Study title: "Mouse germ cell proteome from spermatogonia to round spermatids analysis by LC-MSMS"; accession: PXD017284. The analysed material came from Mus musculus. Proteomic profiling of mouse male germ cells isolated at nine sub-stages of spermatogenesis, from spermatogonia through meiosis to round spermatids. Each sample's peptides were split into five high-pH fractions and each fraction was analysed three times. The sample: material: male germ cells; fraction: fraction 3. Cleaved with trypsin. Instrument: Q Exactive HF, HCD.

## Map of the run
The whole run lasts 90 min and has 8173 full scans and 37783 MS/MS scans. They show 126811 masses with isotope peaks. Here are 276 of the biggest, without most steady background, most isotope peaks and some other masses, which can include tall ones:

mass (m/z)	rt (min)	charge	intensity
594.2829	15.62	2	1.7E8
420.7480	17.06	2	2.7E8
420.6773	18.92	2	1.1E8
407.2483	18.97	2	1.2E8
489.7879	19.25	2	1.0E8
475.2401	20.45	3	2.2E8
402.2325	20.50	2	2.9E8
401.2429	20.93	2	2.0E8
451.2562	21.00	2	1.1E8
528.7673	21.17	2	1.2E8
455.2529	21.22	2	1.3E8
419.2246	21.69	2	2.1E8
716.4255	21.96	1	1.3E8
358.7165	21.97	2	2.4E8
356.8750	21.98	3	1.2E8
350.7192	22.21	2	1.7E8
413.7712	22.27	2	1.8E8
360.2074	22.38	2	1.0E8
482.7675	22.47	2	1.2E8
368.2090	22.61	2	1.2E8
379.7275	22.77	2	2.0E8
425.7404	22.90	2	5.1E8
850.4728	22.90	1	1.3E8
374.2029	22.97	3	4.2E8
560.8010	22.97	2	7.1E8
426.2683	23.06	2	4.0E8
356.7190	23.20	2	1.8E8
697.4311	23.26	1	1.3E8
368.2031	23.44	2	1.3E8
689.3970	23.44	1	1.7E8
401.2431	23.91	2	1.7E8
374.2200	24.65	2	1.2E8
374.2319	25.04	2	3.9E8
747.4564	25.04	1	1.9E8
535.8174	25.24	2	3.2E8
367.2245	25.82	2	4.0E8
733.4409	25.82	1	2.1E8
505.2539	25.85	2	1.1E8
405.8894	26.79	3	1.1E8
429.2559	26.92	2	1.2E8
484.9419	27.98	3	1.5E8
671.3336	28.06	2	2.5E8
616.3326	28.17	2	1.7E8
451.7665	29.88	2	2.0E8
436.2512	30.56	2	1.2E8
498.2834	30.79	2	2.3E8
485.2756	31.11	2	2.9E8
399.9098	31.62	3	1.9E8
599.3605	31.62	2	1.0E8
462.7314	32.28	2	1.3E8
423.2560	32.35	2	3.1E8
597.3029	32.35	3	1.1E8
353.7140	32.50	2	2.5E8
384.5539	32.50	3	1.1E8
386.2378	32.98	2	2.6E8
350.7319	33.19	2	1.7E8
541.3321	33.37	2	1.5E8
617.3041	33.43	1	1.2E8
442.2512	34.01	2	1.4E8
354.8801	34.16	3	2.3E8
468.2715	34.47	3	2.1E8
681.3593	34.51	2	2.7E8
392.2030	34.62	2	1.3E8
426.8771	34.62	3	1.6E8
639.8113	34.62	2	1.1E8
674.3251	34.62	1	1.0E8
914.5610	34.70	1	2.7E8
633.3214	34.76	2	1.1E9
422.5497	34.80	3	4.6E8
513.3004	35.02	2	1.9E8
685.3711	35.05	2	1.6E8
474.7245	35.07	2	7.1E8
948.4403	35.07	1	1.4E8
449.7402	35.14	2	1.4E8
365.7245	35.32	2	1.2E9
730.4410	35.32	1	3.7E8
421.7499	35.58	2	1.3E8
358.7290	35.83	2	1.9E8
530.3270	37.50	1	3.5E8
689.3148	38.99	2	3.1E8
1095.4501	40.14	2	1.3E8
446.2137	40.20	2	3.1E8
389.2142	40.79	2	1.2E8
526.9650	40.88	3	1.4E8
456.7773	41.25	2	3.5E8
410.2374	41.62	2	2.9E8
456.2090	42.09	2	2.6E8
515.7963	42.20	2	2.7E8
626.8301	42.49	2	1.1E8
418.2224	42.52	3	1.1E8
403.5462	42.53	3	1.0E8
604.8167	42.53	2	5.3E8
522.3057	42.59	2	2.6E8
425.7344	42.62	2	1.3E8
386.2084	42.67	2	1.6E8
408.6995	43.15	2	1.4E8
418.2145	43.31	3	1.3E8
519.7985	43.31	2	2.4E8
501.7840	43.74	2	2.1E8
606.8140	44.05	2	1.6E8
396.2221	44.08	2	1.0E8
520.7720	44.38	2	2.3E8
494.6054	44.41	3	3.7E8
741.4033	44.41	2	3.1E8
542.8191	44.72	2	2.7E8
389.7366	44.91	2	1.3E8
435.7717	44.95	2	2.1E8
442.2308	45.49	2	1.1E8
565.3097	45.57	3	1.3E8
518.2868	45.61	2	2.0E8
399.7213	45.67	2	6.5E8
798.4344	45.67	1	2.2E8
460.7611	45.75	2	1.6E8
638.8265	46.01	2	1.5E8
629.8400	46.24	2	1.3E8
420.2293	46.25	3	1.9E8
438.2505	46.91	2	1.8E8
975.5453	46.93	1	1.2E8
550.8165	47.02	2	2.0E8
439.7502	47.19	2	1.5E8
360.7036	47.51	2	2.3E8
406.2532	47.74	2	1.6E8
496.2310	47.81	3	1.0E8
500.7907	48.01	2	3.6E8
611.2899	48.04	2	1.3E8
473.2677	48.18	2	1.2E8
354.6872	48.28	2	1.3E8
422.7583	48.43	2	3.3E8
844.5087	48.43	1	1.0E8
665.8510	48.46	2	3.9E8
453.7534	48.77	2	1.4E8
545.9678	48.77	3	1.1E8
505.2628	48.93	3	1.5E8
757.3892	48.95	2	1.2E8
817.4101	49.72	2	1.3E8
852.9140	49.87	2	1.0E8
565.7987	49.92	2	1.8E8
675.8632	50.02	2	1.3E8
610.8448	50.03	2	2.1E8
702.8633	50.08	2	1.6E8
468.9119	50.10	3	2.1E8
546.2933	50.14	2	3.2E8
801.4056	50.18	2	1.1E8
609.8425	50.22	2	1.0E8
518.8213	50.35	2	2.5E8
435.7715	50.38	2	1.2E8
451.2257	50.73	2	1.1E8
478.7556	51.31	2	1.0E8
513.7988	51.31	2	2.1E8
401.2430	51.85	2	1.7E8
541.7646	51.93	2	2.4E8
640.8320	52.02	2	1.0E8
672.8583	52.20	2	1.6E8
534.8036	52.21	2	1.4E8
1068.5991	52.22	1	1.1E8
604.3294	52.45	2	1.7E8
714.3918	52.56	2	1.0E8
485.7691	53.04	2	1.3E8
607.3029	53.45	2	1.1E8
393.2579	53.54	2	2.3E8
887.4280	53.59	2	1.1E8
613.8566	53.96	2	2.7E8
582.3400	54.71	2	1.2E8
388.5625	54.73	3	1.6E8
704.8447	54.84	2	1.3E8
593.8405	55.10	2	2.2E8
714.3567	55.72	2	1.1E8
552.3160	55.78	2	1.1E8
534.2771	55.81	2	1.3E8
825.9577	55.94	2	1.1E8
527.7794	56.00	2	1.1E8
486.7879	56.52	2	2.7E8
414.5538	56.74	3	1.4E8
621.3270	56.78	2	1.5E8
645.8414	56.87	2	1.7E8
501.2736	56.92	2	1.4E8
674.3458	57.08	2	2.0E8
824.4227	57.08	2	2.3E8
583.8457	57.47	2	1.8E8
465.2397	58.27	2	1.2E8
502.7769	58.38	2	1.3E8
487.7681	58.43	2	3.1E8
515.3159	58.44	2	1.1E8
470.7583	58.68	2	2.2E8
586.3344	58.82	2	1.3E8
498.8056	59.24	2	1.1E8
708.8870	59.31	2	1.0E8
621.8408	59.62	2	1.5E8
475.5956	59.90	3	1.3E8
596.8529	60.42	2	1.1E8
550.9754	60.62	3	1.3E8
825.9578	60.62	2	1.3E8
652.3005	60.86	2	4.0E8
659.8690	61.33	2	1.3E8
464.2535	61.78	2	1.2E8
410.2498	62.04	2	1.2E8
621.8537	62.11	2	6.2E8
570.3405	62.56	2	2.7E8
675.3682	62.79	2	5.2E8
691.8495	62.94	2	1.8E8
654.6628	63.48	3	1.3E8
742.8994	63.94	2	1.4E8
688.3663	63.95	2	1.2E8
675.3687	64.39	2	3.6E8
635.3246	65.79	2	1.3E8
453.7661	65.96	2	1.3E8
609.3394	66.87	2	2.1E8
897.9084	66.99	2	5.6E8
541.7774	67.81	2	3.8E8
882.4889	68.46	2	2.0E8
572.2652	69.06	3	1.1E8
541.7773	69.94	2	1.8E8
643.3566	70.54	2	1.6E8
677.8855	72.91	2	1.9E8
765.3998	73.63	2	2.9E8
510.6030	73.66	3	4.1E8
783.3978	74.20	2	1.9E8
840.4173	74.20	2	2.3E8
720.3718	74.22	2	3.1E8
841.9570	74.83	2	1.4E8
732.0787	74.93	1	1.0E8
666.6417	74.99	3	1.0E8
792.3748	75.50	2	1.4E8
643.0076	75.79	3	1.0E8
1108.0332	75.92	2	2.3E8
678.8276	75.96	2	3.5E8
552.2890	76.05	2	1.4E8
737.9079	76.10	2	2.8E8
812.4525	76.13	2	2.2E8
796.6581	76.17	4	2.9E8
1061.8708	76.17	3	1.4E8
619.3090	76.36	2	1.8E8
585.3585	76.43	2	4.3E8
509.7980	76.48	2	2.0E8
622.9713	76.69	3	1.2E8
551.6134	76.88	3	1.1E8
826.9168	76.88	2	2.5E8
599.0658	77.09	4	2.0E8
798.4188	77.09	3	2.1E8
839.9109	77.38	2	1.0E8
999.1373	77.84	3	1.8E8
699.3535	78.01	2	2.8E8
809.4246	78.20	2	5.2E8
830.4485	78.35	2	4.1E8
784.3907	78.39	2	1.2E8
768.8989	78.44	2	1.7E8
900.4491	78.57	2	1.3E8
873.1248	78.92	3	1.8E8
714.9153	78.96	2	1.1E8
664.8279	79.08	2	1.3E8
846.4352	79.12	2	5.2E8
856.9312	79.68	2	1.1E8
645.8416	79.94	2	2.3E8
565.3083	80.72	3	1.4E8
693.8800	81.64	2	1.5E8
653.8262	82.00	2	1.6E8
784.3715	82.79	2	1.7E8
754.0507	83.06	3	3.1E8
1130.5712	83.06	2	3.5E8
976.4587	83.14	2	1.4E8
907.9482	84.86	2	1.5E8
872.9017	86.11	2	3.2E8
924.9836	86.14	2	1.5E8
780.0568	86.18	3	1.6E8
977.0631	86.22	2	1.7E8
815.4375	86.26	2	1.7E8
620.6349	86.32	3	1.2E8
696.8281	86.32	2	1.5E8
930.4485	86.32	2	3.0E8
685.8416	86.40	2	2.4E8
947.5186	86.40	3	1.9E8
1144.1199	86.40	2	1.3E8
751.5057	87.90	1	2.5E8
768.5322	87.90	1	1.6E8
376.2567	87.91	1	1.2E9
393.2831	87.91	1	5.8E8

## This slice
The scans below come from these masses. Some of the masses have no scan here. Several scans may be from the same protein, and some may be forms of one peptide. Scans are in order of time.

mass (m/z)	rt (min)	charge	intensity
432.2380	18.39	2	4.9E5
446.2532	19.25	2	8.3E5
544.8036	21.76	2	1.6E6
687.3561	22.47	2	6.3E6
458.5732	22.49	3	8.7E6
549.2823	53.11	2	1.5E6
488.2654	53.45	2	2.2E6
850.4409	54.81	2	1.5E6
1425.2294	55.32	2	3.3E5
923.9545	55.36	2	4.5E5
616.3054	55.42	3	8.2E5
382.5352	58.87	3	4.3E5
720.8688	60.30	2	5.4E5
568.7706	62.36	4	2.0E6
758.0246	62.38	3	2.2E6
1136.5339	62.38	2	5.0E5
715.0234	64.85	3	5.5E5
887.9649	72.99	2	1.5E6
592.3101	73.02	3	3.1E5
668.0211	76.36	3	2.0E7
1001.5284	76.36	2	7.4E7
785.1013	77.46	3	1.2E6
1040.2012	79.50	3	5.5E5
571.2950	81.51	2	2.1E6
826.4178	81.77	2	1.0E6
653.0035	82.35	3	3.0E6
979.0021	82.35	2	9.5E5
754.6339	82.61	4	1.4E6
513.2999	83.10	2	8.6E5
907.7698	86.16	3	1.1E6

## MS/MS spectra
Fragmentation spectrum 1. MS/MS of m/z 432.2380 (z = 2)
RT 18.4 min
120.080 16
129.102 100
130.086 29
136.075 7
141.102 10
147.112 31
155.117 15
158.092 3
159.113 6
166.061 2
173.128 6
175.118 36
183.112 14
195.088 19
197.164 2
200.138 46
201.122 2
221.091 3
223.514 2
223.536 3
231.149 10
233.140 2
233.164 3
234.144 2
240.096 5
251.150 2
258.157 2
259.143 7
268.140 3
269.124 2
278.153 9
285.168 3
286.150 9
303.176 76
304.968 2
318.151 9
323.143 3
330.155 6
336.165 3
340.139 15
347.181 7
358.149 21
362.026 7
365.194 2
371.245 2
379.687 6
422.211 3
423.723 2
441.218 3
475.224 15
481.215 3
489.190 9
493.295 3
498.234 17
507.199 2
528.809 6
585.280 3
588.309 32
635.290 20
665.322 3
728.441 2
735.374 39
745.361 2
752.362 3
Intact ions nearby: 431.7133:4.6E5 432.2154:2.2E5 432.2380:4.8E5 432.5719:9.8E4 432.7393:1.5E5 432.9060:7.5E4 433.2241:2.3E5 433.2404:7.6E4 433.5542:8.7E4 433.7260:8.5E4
Fragment matches: y(1) +R = 175.118 | y(2) +Q = 303.176 | y(4) +GD = 475.224 | y(5) +L = 588.309 | y(6) +F = 735.374 | y(1)-NH3 = 158.092 | y(2)-H2O = 285.168 | y(2)-NH3 = 286.150 | b(2)-H2O = 258.157 | b(2)-NH3 = 259.143 | b(3)-H2O = 371.245 | precursor-NH3²⁺ = 423.723 | F immonium = 120.080
Best candidate: KFLGDQR - 99%
From: Laminin subunit gamma-3 (Lamc3, Q9R0B6)
Probably co-isolated: NIHGYMK/2 at m/z 431.71, with y(1) = 147.112 | y(2) = 278.153 | b(3) = 365.194 | b(4) = 422.211 | y(4) = 498.234 | b(5) = 585.280 | y(5) = 635.290

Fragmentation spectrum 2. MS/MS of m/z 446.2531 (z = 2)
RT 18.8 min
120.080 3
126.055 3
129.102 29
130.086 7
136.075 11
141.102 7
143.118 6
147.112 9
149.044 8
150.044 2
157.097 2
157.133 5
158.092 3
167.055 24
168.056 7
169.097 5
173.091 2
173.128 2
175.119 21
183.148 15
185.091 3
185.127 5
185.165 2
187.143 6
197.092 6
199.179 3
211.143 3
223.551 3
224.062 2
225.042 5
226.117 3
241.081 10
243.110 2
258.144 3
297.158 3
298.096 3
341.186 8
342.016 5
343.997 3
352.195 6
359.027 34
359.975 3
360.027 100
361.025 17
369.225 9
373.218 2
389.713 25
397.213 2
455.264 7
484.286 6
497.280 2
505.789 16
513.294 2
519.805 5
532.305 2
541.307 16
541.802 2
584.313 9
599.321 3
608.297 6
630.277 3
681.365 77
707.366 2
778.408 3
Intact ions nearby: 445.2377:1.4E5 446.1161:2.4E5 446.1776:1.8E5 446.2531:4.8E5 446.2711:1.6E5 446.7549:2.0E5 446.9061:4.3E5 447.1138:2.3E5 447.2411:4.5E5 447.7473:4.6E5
Fragment matches: y(1) +R = 175.119 | y(3) +PP = 369.225 | y(4) +Q = 497.280 | y(5) +S = 584.313 | y(6) +P = 681.365 | y(6)²⁺ = 341.186 | y(7)²⁺ +P = 389.713 | b(2) +LP = 211.143 | y(1)-NH3 = 158.092 | y(3)-NH3 = 352.195 | a(2) = 183.148
Best candidate: LPPSQPPR - 99%
From: Zinc finger MYM-type protein 4 (Zmym4, A2A791)

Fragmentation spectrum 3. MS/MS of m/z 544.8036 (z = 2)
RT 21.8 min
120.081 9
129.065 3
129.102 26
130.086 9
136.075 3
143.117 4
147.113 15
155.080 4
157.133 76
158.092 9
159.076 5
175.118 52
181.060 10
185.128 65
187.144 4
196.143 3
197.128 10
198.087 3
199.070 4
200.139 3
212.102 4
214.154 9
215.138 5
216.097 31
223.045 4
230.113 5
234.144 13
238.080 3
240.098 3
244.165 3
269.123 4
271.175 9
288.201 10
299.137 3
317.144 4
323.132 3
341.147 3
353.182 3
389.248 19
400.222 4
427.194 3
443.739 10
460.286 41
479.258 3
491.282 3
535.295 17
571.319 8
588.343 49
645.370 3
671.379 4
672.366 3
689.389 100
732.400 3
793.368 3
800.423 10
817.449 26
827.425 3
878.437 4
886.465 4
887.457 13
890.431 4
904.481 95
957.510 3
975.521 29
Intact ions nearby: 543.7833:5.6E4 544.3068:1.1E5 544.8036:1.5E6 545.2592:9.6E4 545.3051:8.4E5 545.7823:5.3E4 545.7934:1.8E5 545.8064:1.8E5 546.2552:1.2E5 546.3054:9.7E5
Fragment matches: y(1) +R = 175.118 | y(2) +L = 288.201 | y(3) +T = 389.248 | y(4) +A = 460.286 | y(5) +Q = 588.343 | y(6) +T = 689.389 | y(7) +Q = 817.449 | y(8) +S = 904.481 | y(9) +A = 975.521 | b(2) +LA = 185.128 | b(4) +SQ = 400.222 | y(1)-NH3 = 158.092 | y(2)-NH3 = 271.175 | y(5)-NH3 = 571.319 | y(6)-H2O = 671.379 | y(6)-NH3 = 672.366 | y(7)-NH3 = 800.423 | y(8)-H2O = 886.465 | y(8)-NH3 = 887.457 | y(8)-H2O²⁺ = 443.739 | y(9)-H2O = 957.510 | y(9)-H2O²⁺ = 479.258 | a(2) = 157.133 | a(3) = 244.165 | int(AS) = 159.076 | int(TL-CO) = 187.144 | int(TL-H2O) = 197.128 | int(SQ-H2O) = 198.087 | int(QT-H2O) = 212.102 | int(TL) = 215.138 | int(SQ) = 216.097 | int(QT) = 230.113 | int(SQT) = 317.144
Best candidate: LASQTQATLR - 99%
From: Laminin subunit gamma-3 (Lamc3, Q9R0B6)

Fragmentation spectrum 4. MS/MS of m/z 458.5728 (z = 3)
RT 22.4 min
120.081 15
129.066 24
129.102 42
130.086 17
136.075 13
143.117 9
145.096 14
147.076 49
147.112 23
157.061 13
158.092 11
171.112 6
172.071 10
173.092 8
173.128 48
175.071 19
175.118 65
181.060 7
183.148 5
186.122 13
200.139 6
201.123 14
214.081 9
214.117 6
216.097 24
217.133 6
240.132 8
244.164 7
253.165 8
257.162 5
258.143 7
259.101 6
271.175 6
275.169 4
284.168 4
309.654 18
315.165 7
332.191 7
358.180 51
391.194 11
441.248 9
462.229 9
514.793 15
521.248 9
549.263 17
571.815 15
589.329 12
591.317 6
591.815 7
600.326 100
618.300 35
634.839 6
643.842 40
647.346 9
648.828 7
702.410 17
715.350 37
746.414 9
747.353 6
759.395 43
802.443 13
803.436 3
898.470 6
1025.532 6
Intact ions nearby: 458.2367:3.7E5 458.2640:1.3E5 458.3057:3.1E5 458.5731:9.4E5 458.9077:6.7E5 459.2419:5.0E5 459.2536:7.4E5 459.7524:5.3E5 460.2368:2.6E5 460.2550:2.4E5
Fragment matches: y(1) +R = 175.118 | y(3) +SE = 391.194 | y(4) +A = 462.229 | y(5) +S = 549.263 | y(7) +PL = 759.395 | y(9)²⁺ +IR = 514.793 | y(10)²⁺ +N = 571.815 | y(11)²⁺ +G = 600.326 | y(12)²⁺ +S = 643.842 | b(2) +SS = 175.071 | y(1)-NH3 = 158.092 | y(8)-NH3 = 898.470 | y(11)-H2O²⁺ = 591.317 | y(11)-NH3²⁺ = 591.815 | y(12)-H2O²⁺ = 634.839 | b(2)-H2O = 157.061 | b(3)-H2O = 214.081 | a(2) = 147.076 | int(GN) = 172.071 | int(LS-CO) = 173.128 | int(LS) = 201.123 | int(SGN) = 259.101
Best candidate: SSGNIRPLSASER - 99%
From: PWWP domain-containing DNA repair factor 3A (Pwwp3a, Q6DID5)

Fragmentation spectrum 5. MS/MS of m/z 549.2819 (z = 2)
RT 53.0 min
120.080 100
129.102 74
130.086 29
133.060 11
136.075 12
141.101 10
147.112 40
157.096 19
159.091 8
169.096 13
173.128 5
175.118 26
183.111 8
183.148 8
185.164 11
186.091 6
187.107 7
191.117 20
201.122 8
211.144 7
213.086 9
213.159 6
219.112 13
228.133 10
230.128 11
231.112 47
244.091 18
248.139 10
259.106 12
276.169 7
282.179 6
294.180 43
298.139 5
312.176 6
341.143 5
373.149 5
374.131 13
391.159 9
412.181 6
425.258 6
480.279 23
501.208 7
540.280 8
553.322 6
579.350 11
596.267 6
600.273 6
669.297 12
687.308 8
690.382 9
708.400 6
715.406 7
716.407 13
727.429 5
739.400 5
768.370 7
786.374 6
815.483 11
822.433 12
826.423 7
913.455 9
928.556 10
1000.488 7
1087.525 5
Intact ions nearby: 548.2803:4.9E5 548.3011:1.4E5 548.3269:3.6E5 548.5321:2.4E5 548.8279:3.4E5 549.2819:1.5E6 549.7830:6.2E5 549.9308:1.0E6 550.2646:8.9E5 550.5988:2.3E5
Fragment matches: y(1) +K = 147.112 | y(2) +F = 294.180 | y(4) +SV = 480.279 | y(5) +V = 579.350 | y(7) +DQ = 822.433 | b(3) +QFD = 391.159 | y(1)-H2O = 129.102 | y(1)-NH3 = 130.086 | y(2)-H2O = 276.169 | y(6)-NH3 = 690.382 | b(2)-NH3 = 259.106 | b(3)-H2O = 373.149 | b(3)-NH3 = 374.131 | b(4)-H2O = 501.208 | b(5)-H2O = 600.273 | b(6)-H2O = 687.308 | b(7)-H2O = 786.374 | a(2) = 248.139 | precursor-H2O²⁺ = 540.280 | int(VS-H2O) = 169.096 | int(VS) = 187.107 | int(DQ) = 244.091 | F immonium = 120.080
Best candidate: QFDQVSVFK - 99%
From: Zinc finger MYM-type protein 4 (Zmym4, A2A791)
Probably co-isolated: GVAFADSSSSWQLHR/3 at m/z 549.93, with b(2) = 157.096 | y(1) = 175.118 | b(3) = 228.133 | y(2) = 312.176 | y(3) = 425.258 | y(4) = 553.322 | y(5) = 739.400 | y(6) = 826.423 | y(7) = 913.455 | y(8) = 1000.488 | y(9) = 1087.525

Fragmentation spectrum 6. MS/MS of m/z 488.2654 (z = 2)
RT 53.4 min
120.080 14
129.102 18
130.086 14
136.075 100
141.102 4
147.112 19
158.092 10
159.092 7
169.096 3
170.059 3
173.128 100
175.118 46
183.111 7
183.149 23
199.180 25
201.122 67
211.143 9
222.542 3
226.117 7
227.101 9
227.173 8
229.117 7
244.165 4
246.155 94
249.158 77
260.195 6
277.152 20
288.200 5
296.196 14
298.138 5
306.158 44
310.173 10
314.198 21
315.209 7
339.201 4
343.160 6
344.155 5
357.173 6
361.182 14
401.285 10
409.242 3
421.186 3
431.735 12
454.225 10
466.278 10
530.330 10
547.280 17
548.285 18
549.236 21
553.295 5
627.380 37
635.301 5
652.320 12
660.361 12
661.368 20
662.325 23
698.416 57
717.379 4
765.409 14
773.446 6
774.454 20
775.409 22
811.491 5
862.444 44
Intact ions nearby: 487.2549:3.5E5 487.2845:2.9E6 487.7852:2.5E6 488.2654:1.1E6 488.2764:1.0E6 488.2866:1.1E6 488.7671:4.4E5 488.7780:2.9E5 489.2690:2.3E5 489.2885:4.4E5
Fragment matches: y(1) +R = 175.118 | y(2) +M = 306.158 | y(3) +D = 421.186 | y(5) +IQ = 662.325 | y(6) +L = 775.409 | y(7) +S = 862.444 | b(2) +IS = 201.122 | y(1)-NH3 = 158.092 | b(2)-H2O = 183.111 | b(3)-H2O = 296.196 | a(2) = 173.128 | int(IQD) = 357.173
Best candidate: ISLIQDMR - 99%
From: DENN domain-containing protein 5A (Dennd5a, Q6PAL8)

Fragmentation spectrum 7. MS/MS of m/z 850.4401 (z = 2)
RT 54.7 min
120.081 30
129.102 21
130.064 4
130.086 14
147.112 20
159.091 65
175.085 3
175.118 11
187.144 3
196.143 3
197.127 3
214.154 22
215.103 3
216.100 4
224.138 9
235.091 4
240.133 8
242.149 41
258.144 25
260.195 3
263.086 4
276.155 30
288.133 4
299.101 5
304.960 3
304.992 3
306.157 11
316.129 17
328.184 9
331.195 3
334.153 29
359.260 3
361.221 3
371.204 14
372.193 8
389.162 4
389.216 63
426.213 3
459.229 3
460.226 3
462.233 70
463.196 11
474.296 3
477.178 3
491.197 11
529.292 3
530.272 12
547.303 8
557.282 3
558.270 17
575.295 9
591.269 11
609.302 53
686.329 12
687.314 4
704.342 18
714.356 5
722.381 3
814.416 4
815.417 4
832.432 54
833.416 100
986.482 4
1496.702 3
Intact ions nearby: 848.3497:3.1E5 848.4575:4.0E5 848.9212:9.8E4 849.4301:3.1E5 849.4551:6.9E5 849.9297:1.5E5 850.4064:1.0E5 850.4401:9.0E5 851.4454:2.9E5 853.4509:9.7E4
Fragment matches: no ion series assigned
Best candidate: no reliable match

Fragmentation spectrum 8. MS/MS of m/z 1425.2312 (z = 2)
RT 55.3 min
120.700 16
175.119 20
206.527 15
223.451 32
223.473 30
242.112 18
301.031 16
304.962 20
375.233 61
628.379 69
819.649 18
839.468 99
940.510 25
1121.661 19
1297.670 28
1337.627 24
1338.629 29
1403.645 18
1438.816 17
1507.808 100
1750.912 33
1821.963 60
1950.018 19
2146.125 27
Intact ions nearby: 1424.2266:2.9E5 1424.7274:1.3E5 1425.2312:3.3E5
Fragment matches: no ion series assigned
Best candidate: unknown

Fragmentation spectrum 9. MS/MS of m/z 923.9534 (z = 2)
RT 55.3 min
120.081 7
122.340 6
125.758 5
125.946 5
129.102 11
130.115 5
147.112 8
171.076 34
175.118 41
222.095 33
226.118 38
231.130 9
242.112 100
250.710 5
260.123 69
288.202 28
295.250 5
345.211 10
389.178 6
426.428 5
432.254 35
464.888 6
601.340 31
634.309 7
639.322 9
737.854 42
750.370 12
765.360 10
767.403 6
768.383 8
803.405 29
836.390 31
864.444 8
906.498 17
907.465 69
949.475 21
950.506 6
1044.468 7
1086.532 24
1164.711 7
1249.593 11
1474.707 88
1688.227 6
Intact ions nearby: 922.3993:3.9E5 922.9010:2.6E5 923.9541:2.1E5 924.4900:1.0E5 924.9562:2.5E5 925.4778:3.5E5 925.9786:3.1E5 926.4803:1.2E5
Fragment matches: y(1) +R = 175.118 | y(2) +I = 288.202 | y(4) +GS = 432.254 | y(6) +SD = 634.309 | y(7) +M = 765.360 | y(8) +A = 836.390 | y(9) +L = 949.475 | y(10) +H = 1086.532 | y(11) +Y = 1249.593 | y(13) +PQ = 1474.707 | y(13)²⁺ = 737.854 | b(3) +TSA = 260.123 | b(2)-H2O = 171.076 | b(3)-H2O = 242.112 | int(PQ) = 226.118 | int(PQY) = 389.178 | int(PQYHL) = 639.322
Best candidate: TSAIPQYHLAMSDGSIR - 99%
From: Zinc finger MYM-type protein 4 (Zmym4, A2A791)

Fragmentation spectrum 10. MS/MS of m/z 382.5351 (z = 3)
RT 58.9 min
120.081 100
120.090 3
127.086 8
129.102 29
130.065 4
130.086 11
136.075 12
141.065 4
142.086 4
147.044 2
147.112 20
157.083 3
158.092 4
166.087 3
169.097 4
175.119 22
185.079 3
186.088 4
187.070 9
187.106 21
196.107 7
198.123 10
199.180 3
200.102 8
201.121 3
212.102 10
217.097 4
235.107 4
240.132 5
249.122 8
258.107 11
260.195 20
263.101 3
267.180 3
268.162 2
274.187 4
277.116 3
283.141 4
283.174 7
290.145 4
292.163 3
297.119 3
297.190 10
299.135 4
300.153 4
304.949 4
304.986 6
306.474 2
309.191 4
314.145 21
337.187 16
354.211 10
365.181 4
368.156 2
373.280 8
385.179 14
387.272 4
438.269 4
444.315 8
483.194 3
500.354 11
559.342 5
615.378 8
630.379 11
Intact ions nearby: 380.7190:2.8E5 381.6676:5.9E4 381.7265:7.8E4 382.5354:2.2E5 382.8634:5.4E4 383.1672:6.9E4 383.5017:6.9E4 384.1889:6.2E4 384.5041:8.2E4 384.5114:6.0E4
Fragment matches: y(1) +K = 147.112 | y(2) +L = 260.195 | y(3) +L = 373.280 | y(4) +A = 444.315 | y(5) +D = 559.342 | y(6) +A = 630.379 | b(2) +NA = 186.088 | b(3) +Q = 314.145 | b(4) +A = 385.179 | y(1)-H2O = 129.102 | y(1)-NH3 = 130.086 | b(3)-NH3 = 297.119 | b(4)-NH3 = 368.156 | a(2) = 158.092 | int(ADA) = 258.107 | int(DAL) = 300.153
Best candidate: NAQAMADALLK - 99%
From: Serine hydroxymethyltransferase, mitochondrial (Shmt2, Q9CZN7)

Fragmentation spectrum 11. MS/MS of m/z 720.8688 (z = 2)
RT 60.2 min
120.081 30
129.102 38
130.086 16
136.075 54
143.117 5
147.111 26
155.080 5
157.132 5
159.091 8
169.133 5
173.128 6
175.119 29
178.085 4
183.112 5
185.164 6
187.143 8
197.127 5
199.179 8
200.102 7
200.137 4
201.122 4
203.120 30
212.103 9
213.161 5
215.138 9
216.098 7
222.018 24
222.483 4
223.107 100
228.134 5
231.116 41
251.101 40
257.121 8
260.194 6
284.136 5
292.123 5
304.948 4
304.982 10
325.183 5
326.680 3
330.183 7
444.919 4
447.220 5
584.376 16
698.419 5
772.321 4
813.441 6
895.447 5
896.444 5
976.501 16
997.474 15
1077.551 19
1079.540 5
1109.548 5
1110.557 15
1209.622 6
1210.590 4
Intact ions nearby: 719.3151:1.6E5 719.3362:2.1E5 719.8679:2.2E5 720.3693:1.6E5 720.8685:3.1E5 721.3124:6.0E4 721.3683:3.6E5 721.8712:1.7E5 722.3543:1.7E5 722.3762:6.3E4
Fragment matches: y(1) +K = 147.111 | y(2) +L = 260.194 | y(5) +PNI = 584.376 | y(6) +N = 698.419 | y(7) +D = 813.441 | y(8) +Y = 976.501 | y(9) +T = 1077.551 | b(2) +SY = 251.101 | y(1)-H2O = 129.102 | y(1)-NH3 = 130.086 | b(4)-H2O = 447.220 | a(2) = 223.107 | int(LT-CO) = 187.143 | int(LT-H2O) = 197.127 | int(NI-CO) = 200.137 | int(NP) = 212.103 | int(LT) = 215.138 | int(NI) = 228.134 | int(PNI) = 325.183 | Y immonium = 136.075
Best candidate: SYLTYDNPNILK - 99%
From: Pikachurin (Egflam, Q4VBE4)

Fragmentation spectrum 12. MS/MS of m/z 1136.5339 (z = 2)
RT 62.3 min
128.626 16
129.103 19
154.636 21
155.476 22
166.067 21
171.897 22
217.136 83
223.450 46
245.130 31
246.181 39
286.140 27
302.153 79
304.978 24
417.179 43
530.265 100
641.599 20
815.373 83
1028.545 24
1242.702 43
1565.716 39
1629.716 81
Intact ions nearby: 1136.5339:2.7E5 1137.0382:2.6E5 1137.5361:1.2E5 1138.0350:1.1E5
Fragment matches: y(2) +VK = 246.181 | y(7) = 815.373 | y(15) = 1629.716 | b(2) +IM = 245.130 | b(3) +G = 302.153 | b(5) +LD = 530.265 | y(1)-H2O = 129.103 | a(2) = 217.136 | int(GLD) = 286.140 | int(MGLD) = 417.179
Best candidate: IMGLDLPDGGHLTHGYM[Oxidation]SDVK - 90%
From: Serine hydroxymethyltransferase, mitochondrial (Shmt2, Q9CZN7)

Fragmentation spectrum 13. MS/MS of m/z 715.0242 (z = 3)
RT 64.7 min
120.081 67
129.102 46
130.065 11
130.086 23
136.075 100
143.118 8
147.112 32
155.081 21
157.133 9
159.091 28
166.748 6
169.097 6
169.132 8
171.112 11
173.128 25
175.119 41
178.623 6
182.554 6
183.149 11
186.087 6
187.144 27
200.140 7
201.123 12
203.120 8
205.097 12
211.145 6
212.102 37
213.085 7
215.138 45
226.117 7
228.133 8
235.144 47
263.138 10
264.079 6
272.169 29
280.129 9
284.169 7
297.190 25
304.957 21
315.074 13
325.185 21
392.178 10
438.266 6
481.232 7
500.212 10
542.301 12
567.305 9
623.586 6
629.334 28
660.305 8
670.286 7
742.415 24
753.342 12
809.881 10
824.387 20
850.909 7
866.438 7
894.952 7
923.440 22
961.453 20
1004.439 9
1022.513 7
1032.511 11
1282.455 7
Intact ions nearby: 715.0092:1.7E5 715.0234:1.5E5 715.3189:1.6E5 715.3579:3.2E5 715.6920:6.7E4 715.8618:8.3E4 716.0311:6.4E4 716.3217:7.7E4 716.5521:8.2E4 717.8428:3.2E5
Fragment matches: y(1) +R = 175.119 | y(2) +P = 272.169 | y(5) +GTH = 567.305 | y(7) +QE = 824.387 | y(8) +H = 961.453 | y(8)²⁺ = 481.232 | y(9) +A = 1032.511 | y(11)²⁺ +TW = 660.305 | y(13)²⁺ +AD = 753.342 | y(14)²⁺ +L = 809.881 | y(15)²⁺ +L = 866.438 | y(16)²⁺ +G = 894.952 | y(17)²⁺ +G = 923.440 | b(2) +LS = 201.123 | a(2) = 173.128 | int(PGG) = 212.102 | int(GGL) = 228.133 | int(PGGL) = 325.185 | int(PGGLL) = 438.266 | W immonium = 159.091
Best candidate: LSPGGLLADTWAHQEGTHPR - 99%
From: Serine/threonine-protein kinase TBK1 (Tbk1, Q9WUN2)

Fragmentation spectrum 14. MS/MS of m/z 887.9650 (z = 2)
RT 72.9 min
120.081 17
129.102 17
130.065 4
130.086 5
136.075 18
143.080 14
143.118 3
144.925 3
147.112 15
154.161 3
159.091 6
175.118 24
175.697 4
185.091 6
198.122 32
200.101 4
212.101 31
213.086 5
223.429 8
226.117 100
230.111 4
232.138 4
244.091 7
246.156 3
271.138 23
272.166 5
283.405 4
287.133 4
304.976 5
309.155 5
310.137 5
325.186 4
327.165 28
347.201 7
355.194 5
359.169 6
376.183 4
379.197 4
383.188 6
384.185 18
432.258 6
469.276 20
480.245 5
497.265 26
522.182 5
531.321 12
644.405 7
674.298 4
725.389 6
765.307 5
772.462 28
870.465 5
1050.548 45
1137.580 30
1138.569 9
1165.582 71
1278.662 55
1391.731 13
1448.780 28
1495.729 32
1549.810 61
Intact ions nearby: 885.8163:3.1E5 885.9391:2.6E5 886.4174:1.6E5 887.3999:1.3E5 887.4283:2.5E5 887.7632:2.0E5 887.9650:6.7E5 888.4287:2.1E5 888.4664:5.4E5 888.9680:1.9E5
Fragment matches: y(1) +R = 175.118 | y(2) +A = 246.156 | y(3) +T = 347.201 | y(5) +AL = 531.321 | y(6) +L = 644.405 | y(7) +Q = 772.462 | y(9) +YD = 1050.548 | y(10) +D = 1165.582 | y(11) +I = 1278.662 | y(12) +L = 1391.731 | y(13) +G = 1448.780 | y(14) +T = 1549.810 | b(2) +PQ = 226.117 | b(3) +T = 327.165 | b(4) +G = 384.185 | b(5) +L = 497.265 | y(8)-NH3 = 870.465 | b(3)-H2O = 309.155 | b(3)-NH3 = 310.137 | b(5)-NH3 = 480.245 | a(2) = 198.122 | a(5) = 469.276 | int(QT-H2O) = 212.101 | int(QT) = 230.111 | int(DQ) = 244.091 | int(QTG) = 287.133 | int(DYDQ) = 522.182 | Y immonium = 136.075
Best candidate: PQTGLIDYDQLALTAR - 99%
From: Serine hydroxymethyltransferase, mitochondrial (Shmt2, Q9CZN7)

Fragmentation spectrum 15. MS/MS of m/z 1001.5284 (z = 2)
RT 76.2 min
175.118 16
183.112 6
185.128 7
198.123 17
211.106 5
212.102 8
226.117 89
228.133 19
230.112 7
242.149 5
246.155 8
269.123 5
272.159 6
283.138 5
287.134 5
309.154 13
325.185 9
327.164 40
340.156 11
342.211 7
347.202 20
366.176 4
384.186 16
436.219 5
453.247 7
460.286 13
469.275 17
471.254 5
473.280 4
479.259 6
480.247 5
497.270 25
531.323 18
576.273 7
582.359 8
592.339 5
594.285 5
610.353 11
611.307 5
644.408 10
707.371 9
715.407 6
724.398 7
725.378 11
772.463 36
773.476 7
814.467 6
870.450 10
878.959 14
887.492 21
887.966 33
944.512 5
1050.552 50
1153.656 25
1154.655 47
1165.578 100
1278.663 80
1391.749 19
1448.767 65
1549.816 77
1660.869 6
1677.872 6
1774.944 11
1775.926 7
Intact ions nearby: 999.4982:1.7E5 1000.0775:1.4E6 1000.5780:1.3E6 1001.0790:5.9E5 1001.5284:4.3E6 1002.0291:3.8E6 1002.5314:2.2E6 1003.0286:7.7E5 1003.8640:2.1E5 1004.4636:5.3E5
Relative to scan 14, this peptide measures about 227.13 Da heavier. The peaks in common include that scan's y(6), y(7), y(9), y(10), y(11), y(12), y(13) and y(14). Moved by the same mass: that scan's b(2) to 453.247 (b(4) here), b(4) to 611.307 (b(6) here), b(5) to 724.398 (b(7) here).
Fragment matches: y(1) +R = 175.118 | y(2) +A = 246.155 | y(3) +T = 347.202 | y(4) +L = 460.286 | y(5) +A = 531.323 | y(6) +L = 644.408 | y(7) +Q = 772.463 | y(8) +D = 887.492 | y(9) +Y = 1050.552 | y(10) +D = 1165.578 | y(11) +I = 1278.663 | y(12) +L = 1391.749 | y(13) +G = 1448.767 | y(14) +T = 1549.816 | y(15) +Q = 1677.872 | y(16)²⁺ +P = 887.966 | b(2) +LN = 228.133 | b(3) +P = 325.185 | b(4) +Q = 453.247 | b(6) +TG = 611.307 | b(7) +L = 724.398 | y(16)-H2O²⁺ = 878.959 | b(2)-NH3 = 211.106 | b(4)-NH3 = 436.219 | b(6)-NH3 = 594.285 | b(7)-NH3 = 707.371 | int(LA) = 185.128 | int(PQ-CO) = 198.123 | int(NP) = 212.102 | int(PQ) = 226.117 | int(QT) = 230.112 | int(QL) = 242.149 | int(QTG-H2O) = 269.123 | int(TGL) = 272.159 | int(QTG) = 287.134 | int(PQT-H2O) = 309.154 | int(PQT) = 327.164 | int(PQTG) = 384.186 | int(PQTGL) = 497.270 | int(PQTGLI) = 610.353
Best candidate: LNPQTGLIDYDQLALTAR - 99%
From: Serine hydroxymethyltransferase, mitochondrial (Shmt2, Q9CZN7)

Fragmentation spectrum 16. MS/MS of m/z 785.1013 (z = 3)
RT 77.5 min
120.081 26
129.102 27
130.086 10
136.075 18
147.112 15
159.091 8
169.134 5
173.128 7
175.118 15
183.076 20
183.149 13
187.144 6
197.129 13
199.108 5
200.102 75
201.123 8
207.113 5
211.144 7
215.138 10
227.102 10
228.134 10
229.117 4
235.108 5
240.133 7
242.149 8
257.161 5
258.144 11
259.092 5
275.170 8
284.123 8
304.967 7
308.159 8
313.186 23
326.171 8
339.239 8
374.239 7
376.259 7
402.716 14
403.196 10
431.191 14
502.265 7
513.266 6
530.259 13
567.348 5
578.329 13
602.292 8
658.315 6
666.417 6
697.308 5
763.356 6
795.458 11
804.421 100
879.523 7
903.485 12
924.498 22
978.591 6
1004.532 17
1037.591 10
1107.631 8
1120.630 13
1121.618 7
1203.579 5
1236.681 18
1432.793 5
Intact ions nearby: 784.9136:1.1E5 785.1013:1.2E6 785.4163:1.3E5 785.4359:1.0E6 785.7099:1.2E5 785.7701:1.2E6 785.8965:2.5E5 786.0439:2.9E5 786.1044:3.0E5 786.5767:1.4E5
Fragment matches: y(1) +K = 147.112 | y(2) +Q = 275.170 | y(3) +V = 374.239 | y(5) +GF = 578.329 | y(7) +PE = 804.421 | y(7)²⁺ = 402.716 | y(8) +V = 903.485 | y(9) +T = 1004.532 | b(2) +AQ = 200.102 | b(3) +L = 313.186 | b(8) = 879.523 | b(9) +V = 978.591 | b(10) +E = 1107.631 | b(11) +E = 1236.681 | y(1)-H2O = 129.102 | y(1)-NH3 = 130.086 | y(2)-H2O = 257.161 | y(2)-NH3 = 258.144 | b(2)-NH3 = 183.076 | b(13)-H2O = 1432.793 | int(VP-CO) = 169.134 | int(TV-CO) = 173.128 | int(LP-CO) = 183.149 | int(IT-CO) = 187.144 | int(VP) = 197.129 | int(PE-CO) = 199.108 | int(TV) = 201.123 | int(LP) = 211.144 | int(IT) = 215.138 | int(PE) = 227.102 | int(VQ) = 228.134 | int(VE) = 229.117 | int(QL) = 242.149 | int(EE) = 259.092 | int(PEG) = 284.123 | int(VPE-H2O) = 308.159 | int(VPE) = 326.171 | int(PLK) = 339.239 | int(PEGF) = 431.191 | int(PEGFV) = 530.259 | int(PLKVE) = 567.348 | int(PEGFVQ) = 658.315 | int(PLKVEV) = 666.417 | F immonium = 120.081
Best candidate: AQLPLKVEVEEITVPEGFVQK - 99%
From: L-fucose kinase (Fcsk, Q7TMC8)

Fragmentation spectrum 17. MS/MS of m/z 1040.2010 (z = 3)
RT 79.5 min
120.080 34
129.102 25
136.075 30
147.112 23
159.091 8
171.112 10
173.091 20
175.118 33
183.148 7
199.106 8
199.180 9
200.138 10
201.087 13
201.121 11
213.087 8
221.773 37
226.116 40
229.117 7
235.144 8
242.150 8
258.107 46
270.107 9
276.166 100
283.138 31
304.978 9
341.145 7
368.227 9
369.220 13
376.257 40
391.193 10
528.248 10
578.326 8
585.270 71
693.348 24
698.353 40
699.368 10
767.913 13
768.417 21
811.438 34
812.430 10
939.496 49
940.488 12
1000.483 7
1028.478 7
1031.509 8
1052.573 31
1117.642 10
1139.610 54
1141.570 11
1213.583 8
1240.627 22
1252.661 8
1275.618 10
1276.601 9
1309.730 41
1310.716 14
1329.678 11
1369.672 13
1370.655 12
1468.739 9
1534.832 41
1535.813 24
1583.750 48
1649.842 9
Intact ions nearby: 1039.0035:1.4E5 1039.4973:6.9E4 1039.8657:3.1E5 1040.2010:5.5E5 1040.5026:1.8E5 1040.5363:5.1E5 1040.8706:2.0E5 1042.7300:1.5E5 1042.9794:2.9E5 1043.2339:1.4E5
Fragment matches: y(1) +R = 175.118 | y(2) +T = 276.166 | y(3) +D = 391.193 | y(4) +H = 528.248 | y(5) +G = 585.270 | y(6) +L = 698.353 | y(7) +L = 811.438 | y(8) +Q = 939.496 | y(9) +L = 1052.573 | y(10) +S = 1139.610 | y(12) +GL = 1309.730 | y(14) +PQ = 1534.832 | y(14)²⁺ = 767.913 | y(15) +D = 1649.842 | b(2) +AE = 201.087 | b(3) +G = 258.107 | b(10) = 1028.478 | b(11) +L = 1141.570 | b(12) +V = 1240.627 | b(13) +E = 1369.672 | b(14) +V = 1468.739 | b(15) +D = 1583.750 | a(2) = 173.091 | a(10) = 1000.483 | int(GL) = 171.112 | int(LS) = 201.121 | int(DP) = 213.087 | int(PQ) = 226.116 | int(VE) = 229.117 | int(LQ) = 242.150 | int(PQG) = 283.138 | int(DPQ) = 341.145 | Y immonium = 136.075 | y(14)²⁺ iso1 = 768.417
Best candidate: AEGLGNYSVHLVEVDPQGLSLQLLGHDTR picked at isotope +1 - 99%
From: L-fucose kinase (Fcsk, Q7TMC8)

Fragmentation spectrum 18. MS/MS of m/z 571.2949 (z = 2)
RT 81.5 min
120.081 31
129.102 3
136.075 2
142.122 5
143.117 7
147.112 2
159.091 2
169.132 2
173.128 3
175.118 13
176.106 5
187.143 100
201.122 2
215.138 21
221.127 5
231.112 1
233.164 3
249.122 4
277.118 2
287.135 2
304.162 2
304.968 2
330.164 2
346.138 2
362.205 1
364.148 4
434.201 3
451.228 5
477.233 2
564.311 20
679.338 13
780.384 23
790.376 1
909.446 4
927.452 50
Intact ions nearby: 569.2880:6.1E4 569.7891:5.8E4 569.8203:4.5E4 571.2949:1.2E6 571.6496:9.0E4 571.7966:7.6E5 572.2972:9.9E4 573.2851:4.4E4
Fragment matches: y(1) +R = 175.118 | y(2) +E = 304.162 | y(3) +F = 451.228 | y(4) +L = 564.311 | y(5) +D = 679.338 | y(6) +T = 780.384 | y(7) +F = 927.452 | b(2) +TL = 215.138 | b(3) +F = 362.205 | y(2)-NH3 = 287.135 | y(3)-NH3 = 434.201 | y(7)-H2O = 909.446 | a(2) = 187.143 | int(FT-CO) = 221.127 | int(FT-H2O) = 231.112 | int(FT) = 249.122 | int(FE) = 277.118 | int(TDL) = 330.164 | int(FTD-H2O) = 346.138 | int(FTD) = 364.148 | int(LFTD) = 477.233 | F immonium = 120.081
Best candidate: TLFTDLFER - 99%
From: Casein kinase I isoform gamma-1 (Csnk1g1, Q8BTH8)

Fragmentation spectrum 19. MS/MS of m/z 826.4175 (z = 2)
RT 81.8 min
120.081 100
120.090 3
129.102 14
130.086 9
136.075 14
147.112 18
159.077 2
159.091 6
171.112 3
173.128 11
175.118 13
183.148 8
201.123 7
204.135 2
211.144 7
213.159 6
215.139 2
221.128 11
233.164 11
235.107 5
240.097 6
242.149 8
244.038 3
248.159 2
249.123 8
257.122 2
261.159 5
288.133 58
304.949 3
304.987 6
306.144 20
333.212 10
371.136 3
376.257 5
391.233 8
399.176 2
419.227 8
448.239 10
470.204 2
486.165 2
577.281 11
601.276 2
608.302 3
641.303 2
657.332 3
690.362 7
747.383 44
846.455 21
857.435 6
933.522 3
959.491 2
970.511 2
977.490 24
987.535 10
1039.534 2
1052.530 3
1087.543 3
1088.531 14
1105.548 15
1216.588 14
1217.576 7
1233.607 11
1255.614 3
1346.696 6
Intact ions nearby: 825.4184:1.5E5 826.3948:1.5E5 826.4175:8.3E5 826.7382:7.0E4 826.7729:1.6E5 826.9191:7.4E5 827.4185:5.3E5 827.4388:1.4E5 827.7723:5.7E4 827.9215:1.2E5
Fragment matches: y(1) +K = 147.112 | y(3) +SV = 333.212 | y(4) +D = 448.239 | y(5) +E = 577.281 | y(6) +L = 690.362 | y(7) +G = 747.383 | y(8) +V = 846.455 | y(9) +M = 977.490 | y(10) +Q = 1105.548 | y(11) +Q = 1233.607 | y(12) +L = 1346.696 | b(2) +GT = 159.077 | b(3) +F = 306.144 | b(4) +L = 419.227 | y(1)-H2O = 129.102 | y(1)-NH3 = 130.086 | y(9)-H2O = 959.491 | y(10)-H2O = 1087.543 | y(10)-NH3 = 1088.531 | y(11)-NH3 = 1216.588 | y(11)-H2O²⁺ = 608.302 | b(3)-H2O = 288.133 | b(6)-H2O = 657.332 | a(4) = 391.233 | int(GL) = 171.112 | int(TF-CO) = 221.128 | int(FL-CO) = 233.164 | int(LQ) = 242.149 | int(TF) = 249.123 | int(QQ) = 257.122 | int(FL) = 261.159 | F immonium = 120.081
Best candidate: GTFLQQMVGLEDSVK - 99%
From: Laminin subunit gamma-3 (Lamc3, Q9R0B6)

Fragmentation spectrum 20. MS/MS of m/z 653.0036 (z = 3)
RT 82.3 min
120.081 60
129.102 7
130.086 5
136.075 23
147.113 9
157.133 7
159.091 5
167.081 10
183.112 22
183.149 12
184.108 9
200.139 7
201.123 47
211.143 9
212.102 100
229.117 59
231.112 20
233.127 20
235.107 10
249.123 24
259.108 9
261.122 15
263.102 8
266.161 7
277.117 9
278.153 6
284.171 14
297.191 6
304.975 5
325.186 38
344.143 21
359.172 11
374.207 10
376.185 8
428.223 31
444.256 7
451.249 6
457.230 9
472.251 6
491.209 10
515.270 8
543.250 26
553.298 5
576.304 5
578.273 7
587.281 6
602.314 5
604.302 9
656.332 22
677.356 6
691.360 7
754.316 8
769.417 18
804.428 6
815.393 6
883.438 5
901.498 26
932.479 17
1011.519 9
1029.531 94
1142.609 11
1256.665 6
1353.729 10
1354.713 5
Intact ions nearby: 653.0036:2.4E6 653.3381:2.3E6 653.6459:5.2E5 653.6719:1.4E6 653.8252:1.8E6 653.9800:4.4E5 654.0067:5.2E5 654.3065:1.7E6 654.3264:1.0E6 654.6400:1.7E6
Fragment matches: y(1) +K = 147.113 | y(2) +H = 284.171 | y(4) +GS = 428.223 | y(5) +D = 543.250 | y(6) +I = 656.332 | y(7) +L = 769.417 | y(8) +Y = 932.479 | y(9) +P = 1029.531 | y(9)²⁺ = 515.270 | y(10) +L = 1142.609 | y(11) +N = 1256.665 | y(12)²⁺ +P = 677.356 | b(2) +LD = 229.117 | b(4) +LD = 457.230 | b(5) +F = 604.302 | b(7) +PN = 815.393 | y(1)-H2O = 129.102 | y(1)-NH3 = 130.086 | y(2)-H2O = 266.161 | y(9)-H2O = 1011.519 | a(2) = 201.123 | a(5) = 576.304 | int(LP-CO) = 183.149 | int(PN-CO) = 184.108 | int(LP) = 211.143 | int(PN) = 212.102 | int(PY-CO) = 233.127 | int(DF-CO) = 235.107 | int(PY) = 261.122 | int(DF) = 263.102 | int(PNL) = 325.186 | int(DLD) = 344.143 | int(FPN) = 359.172 | int(LPY) = 374.207 | int(LDF) = 376.185 | int(FPNL) = 472.251 | int(DLDF) = 491.209 | int(PYLID) = 602.314 | F immonium = 120.081 | Y immonium = 136.075
Best candidate: LDLDFPNLPYLIDGSHK - 99%
From: Glutathione S-transferase Mu 6 (Gstm6, O35660)

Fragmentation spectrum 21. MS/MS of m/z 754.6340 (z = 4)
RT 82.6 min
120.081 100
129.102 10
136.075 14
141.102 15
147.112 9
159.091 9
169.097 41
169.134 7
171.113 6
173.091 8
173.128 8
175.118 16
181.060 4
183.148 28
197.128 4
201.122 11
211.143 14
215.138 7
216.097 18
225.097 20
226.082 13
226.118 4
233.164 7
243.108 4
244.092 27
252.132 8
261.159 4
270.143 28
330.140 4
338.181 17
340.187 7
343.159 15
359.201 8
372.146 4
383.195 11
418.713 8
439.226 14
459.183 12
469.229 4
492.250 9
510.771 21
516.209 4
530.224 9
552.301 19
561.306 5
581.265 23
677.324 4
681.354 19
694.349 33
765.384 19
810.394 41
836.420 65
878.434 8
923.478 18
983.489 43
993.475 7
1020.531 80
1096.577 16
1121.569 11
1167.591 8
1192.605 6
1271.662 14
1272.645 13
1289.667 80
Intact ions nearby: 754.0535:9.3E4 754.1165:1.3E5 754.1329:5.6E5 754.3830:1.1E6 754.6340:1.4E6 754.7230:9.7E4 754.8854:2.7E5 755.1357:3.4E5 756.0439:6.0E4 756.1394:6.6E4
Fragment matches: y(1) +R = 175.118 | y(3) +TY = 439.226 | y(5) +EL = 681.354 | y(6) +E = 810.394 | y(7) +L = 923.478 | y(8) +P = 1020.531 | y(8)²⁺ = 510.771 | y(9) +T = 1121.569 | y(10) +A = 1192.605 | y(11) +P = 1289.667 | b(2) +SH = 225.097 | b(3) +I = 338.181 | b(5) +EN = 581.265 | b(6) +I = 694.349 | b(7) +A = 765.384 | b(7)²⁺ = 383.195 | b(8) +A = 836.420 | b(8)²⁺ = 418.713 | b(9) +F = 983.489 | b(9)²⁺ = 492.250 | b(10) +L = 1096.577 | y(11)-H2O = 1271.662 | y(11)-NH3 = 1272.645 | b(6)-NH3 = 677.324 | int(PA-CO) = 141.102 | int(PA) = 169.097 | int(VP-CO) = 169.134 | int(AT) = 173.091 | int(PL-CO) = 183.148 | int(VP) = 197.128 | int(PL) = 211.143 | int(LT) = 215.138 | int(SQ) = 216.097 | int(EN-H2O) = 226.082 | int(FL-CO) = 233.164 | int(QN) = 243.108 | int(EN) = 244.092 | int(PAT-H2O) = 252.132 | int(FL) = 261.159 | int(PAT) = 270.143 | int(SQN) = 330.140 | int(PLE) = 340.187 | int(NEV) = 343.159 | int(QNE) = 372.146 | int(SQNE) = 459.183 | int(PLEE) = 469.229 | F immonium = 120.081 | Y immonium = 136.075
Best candidate: SHIENIAAFLASQNEVPATPLEELTYR picked at isotope +2 - 98%
From: PWWP domain-containing DNA repair factor 3A (Pwwp3a, Q6DID5)

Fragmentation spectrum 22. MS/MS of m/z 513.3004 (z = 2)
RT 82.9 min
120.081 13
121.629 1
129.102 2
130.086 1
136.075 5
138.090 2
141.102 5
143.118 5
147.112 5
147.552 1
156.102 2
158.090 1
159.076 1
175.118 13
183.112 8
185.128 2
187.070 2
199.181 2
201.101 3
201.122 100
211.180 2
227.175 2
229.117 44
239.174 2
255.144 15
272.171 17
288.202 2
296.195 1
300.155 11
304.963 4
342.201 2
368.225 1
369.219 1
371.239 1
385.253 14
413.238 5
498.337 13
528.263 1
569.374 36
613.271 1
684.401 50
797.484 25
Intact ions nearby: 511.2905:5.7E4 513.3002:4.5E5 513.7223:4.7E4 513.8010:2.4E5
Fragment matches: y(1) +R = 175.118 | y(2) +P = 272.171 | y(3) +L = 385.253 | y(4) +L = 498.337 | y(5) +A = 569.374 | y(6) +D = 684.401 | y(7) +L = 797.484 | b(2) +DL = 229.117 | b(3) +L = 342.201 | b(5) +DA = 528.263 | y(1)-NH3 = 158.090 | y(2)-NH3 = 255.144 | y(3)-NH3 = 368.225 | a(2) = 201.122 | int(DA-CO) = 159.076 | int(AL) = 185.128 | int(DA) = 187.070 | int(LL-CO) = 199.181 | int(LL) = 227.175 | int(LDA) = 300.155 | int(LLDA) = 413.238
Best candidate: DLLDALLPR - 99%
From: U6 snRNA phosphodiesterase 1 (Usb1, Q91W78)

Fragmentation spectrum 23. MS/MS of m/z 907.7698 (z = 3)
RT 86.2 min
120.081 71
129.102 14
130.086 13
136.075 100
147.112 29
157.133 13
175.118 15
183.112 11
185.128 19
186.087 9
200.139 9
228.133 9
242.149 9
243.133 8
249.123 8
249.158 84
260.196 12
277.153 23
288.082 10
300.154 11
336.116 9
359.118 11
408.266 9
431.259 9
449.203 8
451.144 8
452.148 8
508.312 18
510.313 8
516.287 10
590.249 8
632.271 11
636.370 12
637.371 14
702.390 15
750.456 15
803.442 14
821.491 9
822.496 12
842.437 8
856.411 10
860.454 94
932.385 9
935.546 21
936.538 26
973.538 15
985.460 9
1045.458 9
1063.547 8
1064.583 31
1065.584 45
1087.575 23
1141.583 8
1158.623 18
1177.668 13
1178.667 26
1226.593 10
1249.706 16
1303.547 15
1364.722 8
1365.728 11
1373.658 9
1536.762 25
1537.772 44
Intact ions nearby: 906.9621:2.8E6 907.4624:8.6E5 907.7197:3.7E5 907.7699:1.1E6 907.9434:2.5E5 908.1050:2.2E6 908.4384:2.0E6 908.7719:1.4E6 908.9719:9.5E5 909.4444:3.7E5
Fragment matches: y(1) +R = 175.118 | y(4) +QNV = 516.287 | y(6) +SV = 702.390 | y(7) +T = 803.442 | y(8) +G = 860.454 | y(9) +I = 973.538 | y(10) +N = 1087.575 | y(11) +A = 1158.623 | b(6) = 632.271 | b(9) +N[Deamidated]GQ = 932.385 | b(10) +L = 1045.458 | b(12) +EE = 1303.547 | y(8)-H2O = 842.437 | y(11)-NH3 = 1141.583 | F immonium = 120.081
Best candidate: MGSENLN[Deamidated]GQLEEFLANIGTSVQNVR - 95%
From: DCC-interacting protein 13-alpha (Appl1, Q8K3H0)

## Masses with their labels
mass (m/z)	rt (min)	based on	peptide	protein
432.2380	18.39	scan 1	KFLGDQR	Lamc3
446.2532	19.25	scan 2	LPPSQPPR	Zmym4
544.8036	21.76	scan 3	LASQTQATLR	Lamc3
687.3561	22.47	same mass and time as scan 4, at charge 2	SSGNIRPLSASER	Pwwp3a
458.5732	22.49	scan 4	SSGNIRPLSASER	Pwwp3a
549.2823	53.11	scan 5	QFDQVSVFK	Zmym4
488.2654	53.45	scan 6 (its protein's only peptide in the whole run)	ISLIQDMR	Dennd5a (rests on one peptide)
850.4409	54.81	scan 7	unlabelled	-
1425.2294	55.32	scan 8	unlabelled	-
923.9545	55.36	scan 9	TSAIPQYHLAMSDGSIR	Zmym4
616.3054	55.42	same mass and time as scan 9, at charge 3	TSAIPQYHLAMSDGSIR	Zmym4
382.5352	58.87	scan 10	NAQAMADALLK	Shmt2
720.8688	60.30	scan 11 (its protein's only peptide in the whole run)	SYLTYDNPNILK	Egflam (rests on one peptide)
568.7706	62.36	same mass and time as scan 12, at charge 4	IMGLDLPDGGHLTHGYM[Oxidation]SDVK	Shmt2
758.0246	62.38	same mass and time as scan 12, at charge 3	IMGLDLPDGGHLTHGYM[Oxidation]SDVK	Shmt2
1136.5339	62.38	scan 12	IMGLDLPDGGHLTHGYM[Oxidation]SDVK	Shmt2
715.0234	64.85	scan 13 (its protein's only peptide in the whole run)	LSPGGLLADTWAHQEGTHPR	Tbk1 (rests on one peptide)
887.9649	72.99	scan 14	PQTGLIDYDQLALTAR	Shmt2
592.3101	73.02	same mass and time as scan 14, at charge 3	PQTGLIDYDQLALTAR	Shmt2
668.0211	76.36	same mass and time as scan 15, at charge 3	LNPQTGLIDYDQLALTAR	Shmt2
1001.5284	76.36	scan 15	LNPQTGLIDYDQLALTAR	Shmt2
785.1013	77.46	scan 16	AQLPLKVEVEEITVPEGFVQK	Fcsk
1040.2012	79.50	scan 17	AEGLGNYSVHLVEVDPQGLSLQLLGHDTR picked at isotope +1	Fcsk
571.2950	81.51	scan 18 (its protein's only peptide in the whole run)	TLFTDLFER	Csnk1g1 (rests on one peptide)
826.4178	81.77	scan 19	GTFLQQMVGLEDSVK	Lamc3
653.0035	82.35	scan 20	LDLDFPNLPYLIDGSHK	Gstm6
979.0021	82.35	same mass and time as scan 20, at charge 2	LDLDFPNLPYLIDGSHK	Gstm6
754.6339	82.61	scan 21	SHIENIAAFLASQNEVPATPLEELTYR picked at isotope +2	Pwwp3a
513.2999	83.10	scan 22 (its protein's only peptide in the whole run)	DLLDALLPR	Usb1 (rests on one peptide)
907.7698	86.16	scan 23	MGSENLN[Deamidated]GQLEEFLANIGTSVQNVR	Appl1

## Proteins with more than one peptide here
- Scans 1, 3 and 19: 3 peptides of Laminin subunit gamma-3 (Lamc3, Q9R0B6). These scans cover residues 554-560, 1085-1099 and 1437-1446 of its 1581 residues.
- Scans 2, 5 and 9: 3 peptides of Zinc finger MYM-type protein 4 (Zmym4, A2A791). These scans cover residues 140-148, 584-600 and 933-940 of its 1549 residues.
- Scans 4 and 21: 2 peptides of PWWP domain-containing DNA repair factor 3A (Pwwp3a, Q6DID5). These scans cover residues 62-88 and 275-287 of its 682 residues.
- Scans 10, 12, 14 and 15: 4 peptides of Serine hydroxymethyltransferase, mitochondrial (Shmt2, Q9CZN7). These scans cover residues 161-181, 197-214 and 357-367 of its 504 residues.
- Scans 16 and 17: 2 peptides of L-fucose kinase (Fcsk, Q7TMC8). These scans cover residues 902-922 and 1050-1078 of its 1090 residues.